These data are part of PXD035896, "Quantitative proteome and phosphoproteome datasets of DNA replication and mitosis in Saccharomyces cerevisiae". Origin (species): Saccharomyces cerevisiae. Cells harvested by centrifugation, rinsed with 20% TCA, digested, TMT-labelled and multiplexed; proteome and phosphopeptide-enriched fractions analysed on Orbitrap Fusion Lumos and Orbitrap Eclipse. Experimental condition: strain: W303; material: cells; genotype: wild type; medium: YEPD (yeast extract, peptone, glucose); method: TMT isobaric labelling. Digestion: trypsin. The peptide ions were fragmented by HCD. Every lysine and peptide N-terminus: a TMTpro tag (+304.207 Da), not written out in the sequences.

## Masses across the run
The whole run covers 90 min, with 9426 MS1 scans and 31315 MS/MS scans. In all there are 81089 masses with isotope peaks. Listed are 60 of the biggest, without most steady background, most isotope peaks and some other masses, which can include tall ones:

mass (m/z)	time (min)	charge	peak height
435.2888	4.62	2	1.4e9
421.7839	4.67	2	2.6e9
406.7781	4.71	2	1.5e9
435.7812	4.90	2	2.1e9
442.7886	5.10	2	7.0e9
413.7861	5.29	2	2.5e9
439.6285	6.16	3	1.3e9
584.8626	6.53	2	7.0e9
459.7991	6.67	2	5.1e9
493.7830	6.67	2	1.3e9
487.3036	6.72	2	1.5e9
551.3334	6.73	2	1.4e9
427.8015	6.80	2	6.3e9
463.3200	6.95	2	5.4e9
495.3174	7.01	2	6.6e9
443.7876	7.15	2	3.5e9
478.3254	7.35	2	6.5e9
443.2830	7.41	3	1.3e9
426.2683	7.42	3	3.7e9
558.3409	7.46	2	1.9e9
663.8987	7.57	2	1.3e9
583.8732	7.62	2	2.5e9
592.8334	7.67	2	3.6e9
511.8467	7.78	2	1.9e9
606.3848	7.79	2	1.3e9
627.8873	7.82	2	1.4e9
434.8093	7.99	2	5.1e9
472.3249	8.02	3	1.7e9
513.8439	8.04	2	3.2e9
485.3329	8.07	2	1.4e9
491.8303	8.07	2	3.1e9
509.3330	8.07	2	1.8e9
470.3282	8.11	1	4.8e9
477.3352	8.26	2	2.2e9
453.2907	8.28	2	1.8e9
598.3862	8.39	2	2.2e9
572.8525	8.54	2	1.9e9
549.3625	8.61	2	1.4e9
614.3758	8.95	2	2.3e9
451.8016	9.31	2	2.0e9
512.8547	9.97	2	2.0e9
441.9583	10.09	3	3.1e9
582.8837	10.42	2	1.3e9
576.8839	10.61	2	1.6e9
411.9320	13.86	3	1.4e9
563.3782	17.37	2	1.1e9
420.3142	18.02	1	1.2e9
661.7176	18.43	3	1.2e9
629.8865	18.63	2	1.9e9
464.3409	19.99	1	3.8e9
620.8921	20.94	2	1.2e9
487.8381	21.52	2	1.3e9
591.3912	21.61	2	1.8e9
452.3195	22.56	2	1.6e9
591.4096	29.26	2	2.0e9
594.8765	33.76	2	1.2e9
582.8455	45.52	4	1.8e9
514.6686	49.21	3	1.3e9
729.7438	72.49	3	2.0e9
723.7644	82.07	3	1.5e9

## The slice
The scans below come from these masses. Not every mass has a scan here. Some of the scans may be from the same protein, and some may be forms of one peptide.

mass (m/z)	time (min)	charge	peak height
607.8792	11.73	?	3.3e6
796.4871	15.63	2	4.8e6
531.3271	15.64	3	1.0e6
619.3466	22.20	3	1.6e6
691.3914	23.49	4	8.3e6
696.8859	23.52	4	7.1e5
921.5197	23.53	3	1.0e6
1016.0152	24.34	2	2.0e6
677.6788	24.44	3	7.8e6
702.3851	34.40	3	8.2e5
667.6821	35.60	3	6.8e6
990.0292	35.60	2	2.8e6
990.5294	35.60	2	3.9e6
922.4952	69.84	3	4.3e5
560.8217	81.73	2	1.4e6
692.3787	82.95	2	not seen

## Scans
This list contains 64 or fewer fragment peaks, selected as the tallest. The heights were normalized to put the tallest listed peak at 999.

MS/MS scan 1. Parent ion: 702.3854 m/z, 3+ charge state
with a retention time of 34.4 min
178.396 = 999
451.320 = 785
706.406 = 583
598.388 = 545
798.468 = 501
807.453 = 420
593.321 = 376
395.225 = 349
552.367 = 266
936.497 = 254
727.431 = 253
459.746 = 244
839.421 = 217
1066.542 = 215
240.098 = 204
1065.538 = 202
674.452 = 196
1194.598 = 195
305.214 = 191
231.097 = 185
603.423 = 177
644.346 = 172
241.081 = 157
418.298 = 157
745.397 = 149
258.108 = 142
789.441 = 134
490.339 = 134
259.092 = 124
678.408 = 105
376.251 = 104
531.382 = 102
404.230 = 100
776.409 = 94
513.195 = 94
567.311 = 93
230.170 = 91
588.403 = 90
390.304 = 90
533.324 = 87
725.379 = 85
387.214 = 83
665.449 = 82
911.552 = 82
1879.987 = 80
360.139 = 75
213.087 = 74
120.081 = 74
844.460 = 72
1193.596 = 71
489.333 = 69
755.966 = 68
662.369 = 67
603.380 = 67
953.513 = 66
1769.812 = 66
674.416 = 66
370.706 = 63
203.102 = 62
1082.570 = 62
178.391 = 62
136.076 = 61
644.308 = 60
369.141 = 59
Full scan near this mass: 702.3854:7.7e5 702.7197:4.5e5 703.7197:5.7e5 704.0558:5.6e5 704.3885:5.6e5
Assignments: {"451.320": "y1 +K", "598.388": "y2 +F", "727.431": "y3 +E", "798.468": "y4 +A", "911.552": "y5 +I", "593.321": "b3 +SSN", "706.406": "b4 +L", "807.453": "b5 +T", "936.497": "b6 +E", "1065.538": "b7 +E", "1193.596": "b8 +Q", "789.441": "b5-H2O", "678.408": "a4", "360.139": "int(TEE)", "120.081": "imm. F", "305.214": "intact tag", "1066.542": "b7+i", "1194.598": "b8+i"}
Sequences that fit:
  SSNLTEEQIAEFK via the M+1 peak [99%]
Protein: Calmodulin (CMD1, P06787)

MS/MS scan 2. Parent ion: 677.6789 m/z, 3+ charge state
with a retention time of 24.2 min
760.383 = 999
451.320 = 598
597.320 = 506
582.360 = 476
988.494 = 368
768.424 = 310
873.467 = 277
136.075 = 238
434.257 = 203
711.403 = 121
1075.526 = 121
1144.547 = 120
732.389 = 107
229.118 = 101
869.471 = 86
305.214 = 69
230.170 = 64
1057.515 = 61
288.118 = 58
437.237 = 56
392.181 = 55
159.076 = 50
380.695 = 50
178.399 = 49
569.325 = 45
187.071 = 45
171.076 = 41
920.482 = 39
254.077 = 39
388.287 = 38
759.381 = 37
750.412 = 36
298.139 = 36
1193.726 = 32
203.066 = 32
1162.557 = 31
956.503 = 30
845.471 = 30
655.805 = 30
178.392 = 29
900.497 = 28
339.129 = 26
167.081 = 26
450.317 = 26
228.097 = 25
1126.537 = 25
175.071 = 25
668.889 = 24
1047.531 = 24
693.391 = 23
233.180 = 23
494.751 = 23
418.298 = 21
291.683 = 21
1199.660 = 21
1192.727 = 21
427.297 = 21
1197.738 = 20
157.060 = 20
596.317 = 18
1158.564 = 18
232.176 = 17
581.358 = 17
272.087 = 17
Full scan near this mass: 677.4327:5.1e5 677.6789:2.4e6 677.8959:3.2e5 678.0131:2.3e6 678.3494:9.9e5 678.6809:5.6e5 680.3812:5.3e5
Assignments: {"451.320": "y1 +K", "582.360": "y2 +M", "291.683": "y2²⁺", "711.403": "y3 +E", "768.424": "y4 +G", "869.471": "y5 +T", "956.503": "y6 +S", "1158.564": "y8 +DS", "434.257": "b1 +E", "597.320": "b2 +Y", "760.383": "b3 +Y", "873.467": "b4 +L", "988.494": "b5 +D", "1075.526": "b6 +S", "1162.557": "b7 +S", "693.391": "y3-H2O", "750.412": "y4-H2O", "1057.515": "b6-H2O", "1144.547": "b7-H2O", "569.325": "a2", "732.389": "a3", "845.471": "a4", "1047.531": "a6", "157.060": "int(SS-H2O)", "159.076": "int(TG)", "175.071": "int(SS)", "187.071": "int(GE)", "203.066": "int(DS)", "229.118": "int(LD)", "288.118": "int(TGE)", "392.181": "int(YLD)", "136.075": "imm. Y", "305.214": "intact tag"}
Sequences that fit:
  EYYLDSSTGEMK [99%]
Protein: RNA polymerase II transcriptional coactivator SUB1 (SUB1, P54000)

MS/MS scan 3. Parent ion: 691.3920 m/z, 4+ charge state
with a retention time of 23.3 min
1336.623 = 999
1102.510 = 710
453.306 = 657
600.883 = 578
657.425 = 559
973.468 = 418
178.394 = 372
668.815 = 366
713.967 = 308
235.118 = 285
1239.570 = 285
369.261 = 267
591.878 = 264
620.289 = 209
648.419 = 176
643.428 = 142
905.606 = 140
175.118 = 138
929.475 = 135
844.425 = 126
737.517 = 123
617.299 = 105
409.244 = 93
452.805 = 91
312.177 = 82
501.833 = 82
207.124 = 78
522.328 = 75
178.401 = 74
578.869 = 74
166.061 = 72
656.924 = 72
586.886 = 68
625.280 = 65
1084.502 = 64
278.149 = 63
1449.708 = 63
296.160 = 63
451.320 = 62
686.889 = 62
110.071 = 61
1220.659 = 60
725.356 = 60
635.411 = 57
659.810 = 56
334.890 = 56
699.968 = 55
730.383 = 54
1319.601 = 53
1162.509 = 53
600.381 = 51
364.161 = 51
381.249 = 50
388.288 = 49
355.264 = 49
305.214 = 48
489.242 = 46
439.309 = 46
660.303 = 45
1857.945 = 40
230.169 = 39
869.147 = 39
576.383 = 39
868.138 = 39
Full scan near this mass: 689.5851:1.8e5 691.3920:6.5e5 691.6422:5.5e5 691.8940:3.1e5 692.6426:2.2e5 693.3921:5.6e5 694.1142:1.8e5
Assignments: {"175.118": "y1 +R", "489.242": "y4 +NAE", "617.299": "y5 +Q", "730.383": "y6 +I", "844.425": "y7 +N", "973.468": "y8 +E", "1102.510": "y9 +E", "1239.570": "y10 +H", "620.289": "y10²⁺", "1336.623": "y11 +P", "668.815": "y11²⁺", "1449.708": "y12 +L", "725.356": "y12²⁺", "1857.945": "y16", "929.475": "y16²⁺", "737.517": "b1 +K", "369.261": "b1²⁺", "905.606": "b3 +PA", "453.306": "b3²⁺", "501.833": "b4²⁺ +P", "600.883": "b6²⁺ +PT", "657.425": "b7²⁺ +L", "713.967": "b8²⁺ +L", "1084.502": "y9-H2O", "1319.601": "y11-NH3", "659.810": "y11-H2O²⁺", "660.303": "y11-NH3²⁺", "591.878": "b6-H2O²⁺", "648.419": "b7-H2O²⁺", "686.889": "prec-H2O⁴⁺", "207.124": "int(PH-CO)", "235.118": "int(PH)", "278.149": "int(PPT-H2O)", "296.160": "int(PPT)", "364.161": "int(PHE)", "409.244": "int(PPTL)", "522.328": "int(PPTLL)", "110.071": "imm. H", "305.214": "intact tag"}
Sequences that fit:
  KPAPPTLLPHEENIQNAER [99%]
Protein: RNA polymerase II transcriptional coactivator SUB1 (SUB1, P54000)

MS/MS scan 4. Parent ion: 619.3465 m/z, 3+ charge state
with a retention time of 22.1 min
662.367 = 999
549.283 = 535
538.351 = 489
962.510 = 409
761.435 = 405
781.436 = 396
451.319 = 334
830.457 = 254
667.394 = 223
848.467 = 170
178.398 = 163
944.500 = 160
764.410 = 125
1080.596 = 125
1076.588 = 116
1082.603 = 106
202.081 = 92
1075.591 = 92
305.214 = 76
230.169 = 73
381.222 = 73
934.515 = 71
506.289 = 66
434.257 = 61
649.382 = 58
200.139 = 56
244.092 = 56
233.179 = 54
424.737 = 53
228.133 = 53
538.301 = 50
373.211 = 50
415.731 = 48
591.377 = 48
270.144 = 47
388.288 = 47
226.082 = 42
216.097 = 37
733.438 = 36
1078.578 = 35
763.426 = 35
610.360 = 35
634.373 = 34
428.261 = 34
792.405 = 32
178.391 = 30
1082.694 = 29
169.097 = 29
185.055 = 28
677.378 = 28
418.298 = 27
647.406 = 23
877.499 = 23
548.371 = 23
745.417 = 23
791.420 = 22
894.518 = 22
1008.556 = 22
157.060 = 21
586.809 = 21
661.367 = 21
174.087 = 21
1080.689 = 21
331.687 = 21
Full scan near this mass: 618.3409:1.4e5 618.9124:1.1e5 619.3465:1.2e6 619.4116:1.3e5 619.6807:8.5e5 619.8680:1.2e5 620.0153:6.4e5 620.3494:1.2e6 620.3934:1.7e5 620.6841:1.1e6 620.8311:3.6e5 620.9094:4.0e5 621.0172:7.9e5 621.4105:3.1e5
Assignments: {"451.319": "y1 +K", "538.351": "y2 +S", "667.394": "y3 +E", "781.436": "y4 +N", "894.518": "y5 +I", "1008.556": "y6 +N", "434.257": "b1 +E", "549.283": "b2 +D", "662.367": "b3 +I", "761.435": "b4 +V", "848.467": "b5 +S", "962.510": "b6 +N", "1075.591": "b7 +I", "649.382": "y3-H2O", "763.426": "y4-H2O", "764.410": "y4-NH3", "877.499": "y5-NH3", "1078.578": "y7-NH3", "830.457": "b5-H2O", "944.500": "b6-H2O", "634.373": "a3", "733.438": "a4", "934.515": "a6", "174.087": "int(SN-CO)", "200.139": "int(NI-CO)", "202.081": "int(SN)", "216.097": "int(NE-CO)", "226.082": "int(NE-H2O)", "228.133": "int(NI)", "244.092": "int(NE)", "305.214": "intact tag", "1076.588": "b7+i"}
Sequences that fit:
  EDIVSNINESK [99%]
Protein: RNA polymerase II transcriptional coactivator SUB1 (SUB1, P54000)

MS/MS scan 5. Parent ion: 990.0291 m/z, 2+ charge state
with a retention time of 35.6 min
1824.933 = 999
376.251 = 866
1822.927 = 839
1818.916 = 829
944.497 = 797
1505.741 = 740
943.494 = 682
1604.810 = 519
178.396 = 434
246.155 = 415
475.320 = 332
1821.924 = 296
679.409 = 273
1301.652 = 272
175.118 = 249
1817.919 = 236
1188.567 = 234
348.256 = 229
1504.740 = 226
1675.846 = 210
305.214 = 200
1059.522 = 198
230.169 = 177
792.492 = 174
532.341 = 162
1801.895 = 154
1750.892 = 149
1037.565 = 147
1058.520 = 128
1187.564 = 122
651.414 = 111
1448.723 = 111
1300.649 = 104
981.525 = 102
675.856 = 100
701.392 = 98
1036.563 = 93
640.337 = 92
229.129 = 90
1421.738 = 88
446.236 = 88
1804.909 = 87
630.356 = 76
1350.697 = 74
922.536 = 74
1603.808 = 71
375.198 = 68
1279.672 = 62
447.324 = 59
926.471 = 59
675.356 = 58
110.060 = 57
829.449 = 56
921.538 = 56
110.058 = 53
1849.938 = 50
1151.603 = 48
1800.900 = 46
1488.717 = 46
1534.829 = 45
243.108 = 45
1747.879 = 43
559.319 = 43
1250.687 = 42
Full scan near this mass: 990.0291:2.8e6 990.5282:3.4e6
Assignments: {"175.118": "y1 +R", "246.155": "y2 +A", "375.198": "y3 +E", "446.236": "y4 +A", "559.319": "y5 +I", "630.356": "y6 +A", "701.392": "y7 +A", "829.449": "y8 +Q", "943.494": "y9 +N", "1058.520": "y10 +D", "1187.564": "y11 +E", "1300.649": "y12 +I", "1504.740": "y14 +GF", "1603.808": "y15 +V", "376.251": "b1 +A", "475.320": "b2 +V", "532.341": "b3 +G", "679.409": "b4 +F", "792.492": "b5 +I", "921.538": "b6 +E", "1036.563": "b7 +D", "229.129": "y2-NH3", "926.471": "y9-NH3", "348.256": "a1", "447.324": "a2", "651.414": "a4", "305.214": "intact tag", "944.497": "y9+i"}
Sequences that fit:
  AVGFIEDNQAAIAEAR [99%]
Protein: a variant or close relative of ATP-dependent 6-phosphofructokinase subunit beta (PFK2, P16862)

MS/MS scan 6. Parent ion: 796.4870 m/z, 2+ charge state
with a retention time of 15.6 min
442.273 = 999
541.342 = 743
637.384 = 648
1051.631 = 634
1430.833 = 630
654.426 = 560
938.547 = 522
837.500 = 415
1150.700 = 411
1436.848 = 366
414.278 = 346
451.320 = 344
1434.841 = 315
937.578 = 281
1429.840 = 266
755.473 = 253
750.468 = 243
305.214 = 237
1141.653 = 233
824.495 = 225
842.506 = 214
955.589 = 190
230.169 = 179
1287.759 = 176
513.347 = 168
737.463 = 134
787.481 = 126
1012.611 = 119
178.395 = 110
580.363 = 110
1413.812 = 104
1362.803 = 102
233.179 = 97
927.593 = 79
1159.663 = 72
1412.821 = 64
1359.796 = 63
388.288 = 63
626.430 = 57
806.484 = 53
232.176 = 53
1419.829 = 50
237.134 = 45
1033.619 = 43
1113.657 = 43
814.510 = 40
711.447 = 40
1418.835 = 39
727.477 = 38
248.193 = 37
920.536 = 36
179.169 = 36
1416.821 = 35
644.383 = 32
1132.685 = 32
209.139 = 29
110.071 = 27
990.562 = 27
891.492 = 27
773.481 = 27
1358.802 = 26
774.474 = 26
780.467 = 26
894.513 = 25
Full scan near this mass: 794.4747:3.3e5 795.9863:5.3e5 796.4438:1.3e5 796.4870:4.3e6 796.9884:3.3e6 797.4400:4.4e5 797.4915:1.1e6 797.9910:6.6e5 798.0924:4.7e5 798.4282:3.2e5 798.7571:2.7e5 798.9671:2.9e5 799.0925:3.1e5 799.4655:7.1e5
Assignments: {"451.320": "y1 +K", "580.363": "y2 +E", "637.384": "y3 +G", "750.468": "y4 +I", "837.500": "y5 +S", "938.547": "y6 +T", "1051.631": "y7 +L", "1150.700": "y8 +V", "442.273": "b1 +H", "541.342": "b2 +V", "654.426": "b3 +L", "755.473": "b4 +T", "842.506": "b5 +S", "955.589": "b6 +I", "1012.611": "b7 +G", "1141.653": "b8 +E", "920.536": "y6-H2O", "1033.619": "y7-H2O", "1132.685": "y8-H2O", "737.463": "b4-H2O", "824.495": "b5-H2O", "937.578": "b6-H2O", "414.278": "a1", "513.347": "a2", "626.430": "a3", "727.477": "a4", "814.510": "a5", "927.593": "a6", "1113.657": "a8", "787.481": "prec-H2O²⁺", "110.071": "imm. H", "305.214": "intact tag"}
Sequences that fit:
  HVLTSIGEK [99%]
Protein: Calmodulin (CMD1, P06787)

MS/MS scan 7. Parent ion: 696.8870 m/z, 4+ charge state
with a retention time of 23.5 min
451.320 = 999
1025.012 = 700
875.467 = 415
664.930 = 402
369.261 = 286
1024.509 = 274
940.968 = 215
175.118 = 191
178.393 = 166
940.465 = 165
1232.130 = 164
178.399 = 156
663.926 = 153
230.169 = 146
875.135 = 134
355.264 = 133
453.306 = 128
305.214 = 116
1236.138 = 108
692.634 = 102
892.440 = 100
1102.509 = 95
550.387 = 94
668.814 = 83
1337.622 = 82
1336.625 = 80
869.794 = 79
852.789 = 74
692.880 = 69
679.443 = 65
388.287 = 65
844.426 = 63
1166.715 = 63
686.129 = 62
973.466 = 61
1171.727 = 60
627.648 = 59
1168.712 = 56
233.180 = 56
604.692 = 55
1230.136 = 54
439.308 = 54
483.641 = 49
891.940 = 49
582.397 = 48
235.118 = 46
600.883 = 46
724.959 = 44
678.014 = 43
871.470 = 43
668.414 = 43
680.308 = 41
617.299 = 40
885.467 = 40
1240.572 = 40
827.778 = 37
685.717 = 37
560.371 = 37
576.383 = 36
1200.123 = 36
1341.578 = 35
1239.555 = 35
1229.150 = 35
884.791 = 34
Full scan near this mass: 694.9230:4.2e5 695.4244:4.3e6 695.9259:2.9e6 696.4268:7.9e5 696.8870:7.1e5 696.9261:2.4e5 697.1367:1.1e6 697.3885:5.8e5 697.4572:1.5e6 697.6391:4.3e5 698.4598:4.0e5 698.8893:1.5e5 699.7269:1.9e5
Assignments: no ion series assigned
Sequences that fit: no confident match

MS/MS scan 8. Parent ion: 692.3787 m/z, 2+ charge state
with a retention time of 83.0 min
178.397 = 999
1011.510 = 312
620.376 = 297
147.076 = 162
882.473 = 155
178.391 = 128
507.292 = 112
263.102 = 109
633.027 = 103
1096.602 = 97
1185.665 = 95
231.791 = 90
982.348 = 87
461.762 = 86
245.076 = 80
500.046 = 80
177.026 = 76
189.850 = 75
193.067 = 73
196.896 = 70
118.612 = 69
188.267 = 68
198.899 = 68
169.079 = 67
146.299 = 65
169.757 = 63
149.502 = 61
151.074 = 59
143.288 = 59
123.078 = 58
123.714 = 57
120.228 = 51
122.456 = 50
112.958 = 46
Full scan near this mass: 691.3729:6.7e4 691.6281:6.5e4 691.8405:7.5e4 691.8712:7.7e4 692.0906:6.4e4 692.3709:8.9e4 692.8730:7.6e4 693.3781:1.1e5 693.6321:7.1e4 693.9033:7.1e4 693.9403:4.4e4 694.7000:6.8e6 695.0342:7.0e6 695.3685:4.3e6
Assignments: {"147.076": "y1 +Q", "507.292": "b2 +MA", "620.376": "b3 +I", "882.473": "b5 +FD", "1011.510": "b6 +E"}
Sequences that fit:
  MAIFDELLQ [99%]
Protein: Adenosine kinase (ADO1, P47143)

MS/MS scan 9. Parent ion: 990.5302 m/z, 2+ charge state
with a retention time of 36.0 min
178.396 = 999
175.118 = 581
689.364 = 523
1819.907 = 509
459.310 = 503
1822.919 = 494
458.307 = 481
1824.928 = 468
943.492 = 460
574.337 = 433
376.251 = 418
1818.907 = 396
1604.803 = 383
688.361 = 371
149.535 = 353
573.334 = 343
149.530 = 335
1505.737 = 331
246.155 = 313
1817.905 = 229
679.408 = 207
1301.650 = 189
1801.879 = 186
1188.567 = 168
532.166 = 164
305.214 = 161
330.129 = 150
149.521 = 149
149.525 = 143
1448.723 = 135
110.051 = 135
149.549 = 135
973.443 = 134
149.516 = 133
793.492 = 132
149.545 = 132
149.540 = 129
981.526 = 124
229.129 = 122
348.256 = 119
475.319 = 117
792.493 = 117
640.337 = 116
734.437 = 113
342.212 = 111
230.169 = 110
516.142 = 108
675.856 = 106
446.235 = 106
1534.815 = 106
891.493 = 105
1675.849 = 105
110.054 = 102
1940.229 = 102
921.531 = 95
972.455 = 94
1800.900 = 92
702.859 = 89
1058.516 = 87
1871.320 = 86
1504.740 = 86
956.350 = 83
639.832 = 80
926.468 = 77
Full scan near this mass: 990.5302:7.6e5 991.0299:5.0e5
Assignments: {"175.118": "y1 +R", "246.155": "y2 +A", "446.235": "y4 +AE", "943.492": "y9", "1058.516": "y10 +D", "1504.740": "y14", "376.251": "b1 +A", "475.319": "b2 +V", "679.408": "b4 +GF", "792.493": "b5 +I", "921.531": "b6 +E", "229.129": "y2-NH3", "926.468": "y9-NH3", "348.256": "a1", "305.214": "intact tag", "793.492": "b5+i", "1505.737": "y14+i"}
Sequences that fit:
  AVGFIEDNQAAIAEAR via the M+1 peak [99%]
Protein: a variant or close relative of ATP-dependent 6-phosphofructokinase subunit beta (PFK2, P16862)

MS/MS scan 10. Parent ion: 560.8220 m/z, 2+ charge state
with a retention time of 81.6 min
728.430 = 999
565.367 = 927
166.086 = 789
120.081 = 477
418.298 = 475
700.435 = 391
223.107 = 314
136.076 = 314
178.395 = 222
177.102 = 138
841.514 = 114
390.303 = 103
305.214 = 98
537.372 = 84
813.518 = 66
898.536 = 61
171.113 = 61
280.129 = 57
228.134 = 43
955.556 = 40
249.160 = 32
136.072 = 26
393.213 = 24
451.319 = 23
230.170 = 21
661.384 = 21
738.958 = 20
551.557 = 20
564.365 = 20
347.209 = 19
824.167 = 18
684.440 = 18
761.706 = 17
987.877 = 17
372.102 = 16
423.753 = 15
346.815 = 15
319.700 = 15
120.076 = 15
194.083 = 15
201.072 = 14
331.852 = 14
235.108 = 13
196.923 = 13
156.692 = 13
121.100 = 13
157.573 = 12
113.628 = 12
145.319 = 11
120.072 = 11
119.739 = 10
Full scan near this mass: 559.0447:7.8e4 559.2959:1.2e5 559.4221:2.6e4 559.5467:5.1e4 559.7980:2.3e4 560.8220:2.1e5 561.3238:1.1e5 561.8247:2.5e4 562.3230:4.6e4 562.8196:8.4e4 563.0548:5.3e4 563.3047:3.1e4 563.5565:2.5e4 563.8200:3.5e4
Assignments: {"166.086": "y1 +F", "223.107": "y2 +G", "280.129": "y3 +G", "393.213": "y4 +I", "418.298": "b1 +L", "565.367": "b2 +F", "728.430": "b3 +Y", "841.514": "b4 +I", "898.536": "b5 +G", "955.556": "b6 +G", "390.303": "a1", "537.372": "a2", "700.435": "a3", "813.518": "a4", "171.113": "int(IG)", "228.134": "int(IGG)", "120.081": "imm. F", "136.076": "imm. Y", "305.214": "intact tag"}
Sequences that fit:
  LFYIGGF [98%]
Protein: Adenosine kinase (ADO1, P47143)

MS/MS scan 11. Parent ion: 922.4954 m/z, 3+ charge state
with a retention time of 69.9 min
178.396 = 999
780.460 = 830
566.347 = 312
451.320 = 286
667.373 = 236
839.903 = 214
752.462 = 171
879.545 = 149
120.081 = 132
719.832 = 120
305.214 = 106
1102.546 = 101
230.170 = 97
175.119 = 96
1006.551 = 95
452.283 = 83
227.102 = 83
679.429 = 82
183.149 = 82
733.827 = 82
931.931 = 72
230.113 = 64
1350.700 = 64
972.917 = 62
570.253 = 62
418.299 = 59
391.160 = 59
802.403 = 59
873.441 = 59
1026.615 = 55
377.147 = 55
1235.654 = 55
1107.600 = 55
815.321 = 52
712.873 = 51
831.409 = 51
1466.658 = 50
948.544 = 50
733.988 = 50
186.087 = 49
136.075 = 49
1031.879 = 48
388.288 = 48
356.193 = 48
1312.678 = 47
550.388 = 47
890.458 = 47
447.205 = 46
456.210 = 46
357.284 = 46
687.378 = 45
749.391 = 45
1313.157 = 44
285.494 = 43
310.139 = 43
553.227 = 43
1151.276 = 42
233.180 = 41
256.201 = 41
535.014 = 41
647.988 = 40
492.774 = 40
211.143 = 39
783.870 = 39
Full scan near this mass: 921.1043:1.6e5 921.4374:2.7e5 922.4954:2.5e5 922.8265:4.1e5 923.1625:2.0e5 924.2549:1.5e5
Assignments: {"451.320": "y1 +K", "566.347": "y2 +D", "679.429": "y3 +I", "879.545": "y5 +VT", "1026.615": "y6 +F", "452.283": "b1 +F", "667.373": "b3 +TN", "780.460": "b4 +I", "1006.551": "b6 +PE", "1107.600": "b7 +T", "1235.654": "b8 +Q", "752.462": "a4", "377.147": "int(NFD)", "391.160": "int(FDQ)", "456.210": "int(PETQ)", "570.253": "int(PETQN)", "120.081": "imm. F", "305.214": "intact tag"}
Sequences that fit:
  FTNIPETQNFDQFVTIDK [98%]
Protein: Anion/proton exchange transporter GEF1 (GEF1, P37020)

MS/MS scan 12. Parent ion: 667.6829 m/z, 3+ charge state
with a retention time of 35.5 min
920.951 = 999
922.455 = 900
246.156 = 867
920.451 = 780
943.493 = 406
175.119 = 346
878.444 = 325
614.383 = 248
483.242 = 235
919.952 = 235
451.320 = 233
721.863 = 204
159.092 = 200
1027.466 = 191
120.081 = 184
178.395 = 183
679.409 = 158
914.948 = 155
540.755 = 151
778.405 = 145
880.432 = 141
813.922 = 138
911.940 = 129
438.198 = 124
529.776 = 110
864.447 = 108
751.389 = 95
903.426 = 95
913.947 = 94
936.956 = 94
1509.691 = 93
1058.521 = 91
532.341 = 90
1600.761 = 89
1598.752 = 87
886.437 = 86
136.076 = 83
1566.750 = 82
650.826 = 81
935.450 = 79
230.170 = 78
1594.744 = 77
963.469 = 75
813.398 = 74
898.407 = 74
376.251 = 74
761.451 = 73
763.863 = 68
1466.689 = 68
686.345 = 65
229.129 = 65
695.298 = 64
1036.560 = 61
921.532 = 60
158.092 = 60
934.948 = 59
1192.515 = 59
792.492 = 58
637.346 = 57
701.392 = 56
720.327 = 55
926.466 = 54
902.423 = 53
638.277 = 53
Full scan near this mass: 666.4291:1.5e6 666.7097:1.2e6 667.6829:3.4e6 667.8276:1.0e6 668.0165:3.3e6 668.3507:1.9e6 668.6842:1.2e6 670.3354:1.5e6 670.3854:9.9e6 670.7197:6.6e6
Against scan 5, this peptide measures about 21.98 Da heavier. Shared peaks include scan 5's b3, b4, b5, b6, y1, y2, y7 and y9.
Assignments: {"175.119": "y1 +R", "246.156": "y2 +A", "701.392": "y7", "943.493": "y9 +NQ", "540.755": "y10²⁺ +D(na)", "763.863": "y14²⁺", "813.398": "y15²⁺ +V", "376.251": "b1 +A", "532.341": "b3 +VG", "679.409": "b4 +F", "792.492": "b5 +I", "921.532": "b6 +E", "158.092": "y1-NH3", "229.129": "y2-NH3", "926.466": "y9-NH3", "1192.515": "y11-NH3", "1509.691": "y14-NH3", "120.081": "imm. F"}
Sequences that fit:
  AVGFIEDNQAAIAEAR + a sodium ion in place of a proton (+21.982 Da) (site open) [90%]
Protein: a variant or close relative of ATP-dependent 6-phosphofructokinase subunit beta (PFK2, P16862)

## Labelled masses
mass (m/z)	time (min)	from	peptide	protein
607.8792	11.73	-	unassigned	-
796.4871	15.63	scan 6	HVLTSIGEK	CMD1
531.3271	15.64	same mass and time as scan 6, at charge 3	HVLTSIGEK	CMD1
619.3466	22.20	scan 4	EDIVSNINESK	SUB1
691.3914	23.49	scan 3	KPAPPTLLPHEENIQNAER	SUB1
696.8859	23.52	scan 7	unassigned	-
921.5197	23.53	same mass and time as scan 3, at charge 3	KPAPPTLLPHEENIQNAER	SUB1
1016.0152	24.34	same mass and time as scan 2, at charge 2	EYYLDSSTGEMK	SUB1
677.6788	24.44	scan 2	EYYLDSSTGEMK	SUB1
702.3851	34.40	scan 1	SSNLTEEQIAEFK via the M+1 peak	CMD1
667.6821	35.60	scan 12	AVGFIEDNQAAIAEAR and a sodium ion in place of a proton (+21.982 Da), position not fixed by the fragments	a variant or close relative of PFK2
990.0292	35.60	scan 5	AVGFIEDNQAAIAEAR	a variant or close relative of PFK2
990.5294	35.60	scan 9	AVGFIEDNQAAIAEAR via the M+1 peak	a variant or close relative of PFK2
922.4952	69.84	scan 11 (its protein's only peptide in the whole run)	FTNIPETQNFDQFVTIDK	GEF1 (rests on one peptide)
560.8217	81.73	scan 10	LFYIGGF	ADO1
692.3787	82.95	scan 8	MAIFDELLQ	ADO1

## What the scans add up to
- Scans 1 and 6: 2 peptides of Calmodulin (CMD1, P06787). These scans cover residues 2-14 and 108-116 of its 147 residues.
- Scans 2, 3 and 4: 3 peptides of RNA polymerase II transcriptional coactivator SUB1 (SUB1, P54000). These scans cover residues 64-75, 171-189 and 254-264 of its 292 residues.
- Scans 8 and 10: 2 peptides of Adenosine kinase (ADO1, P47143). These scans cover residues 46-54 and 159-165 of its 340 residues.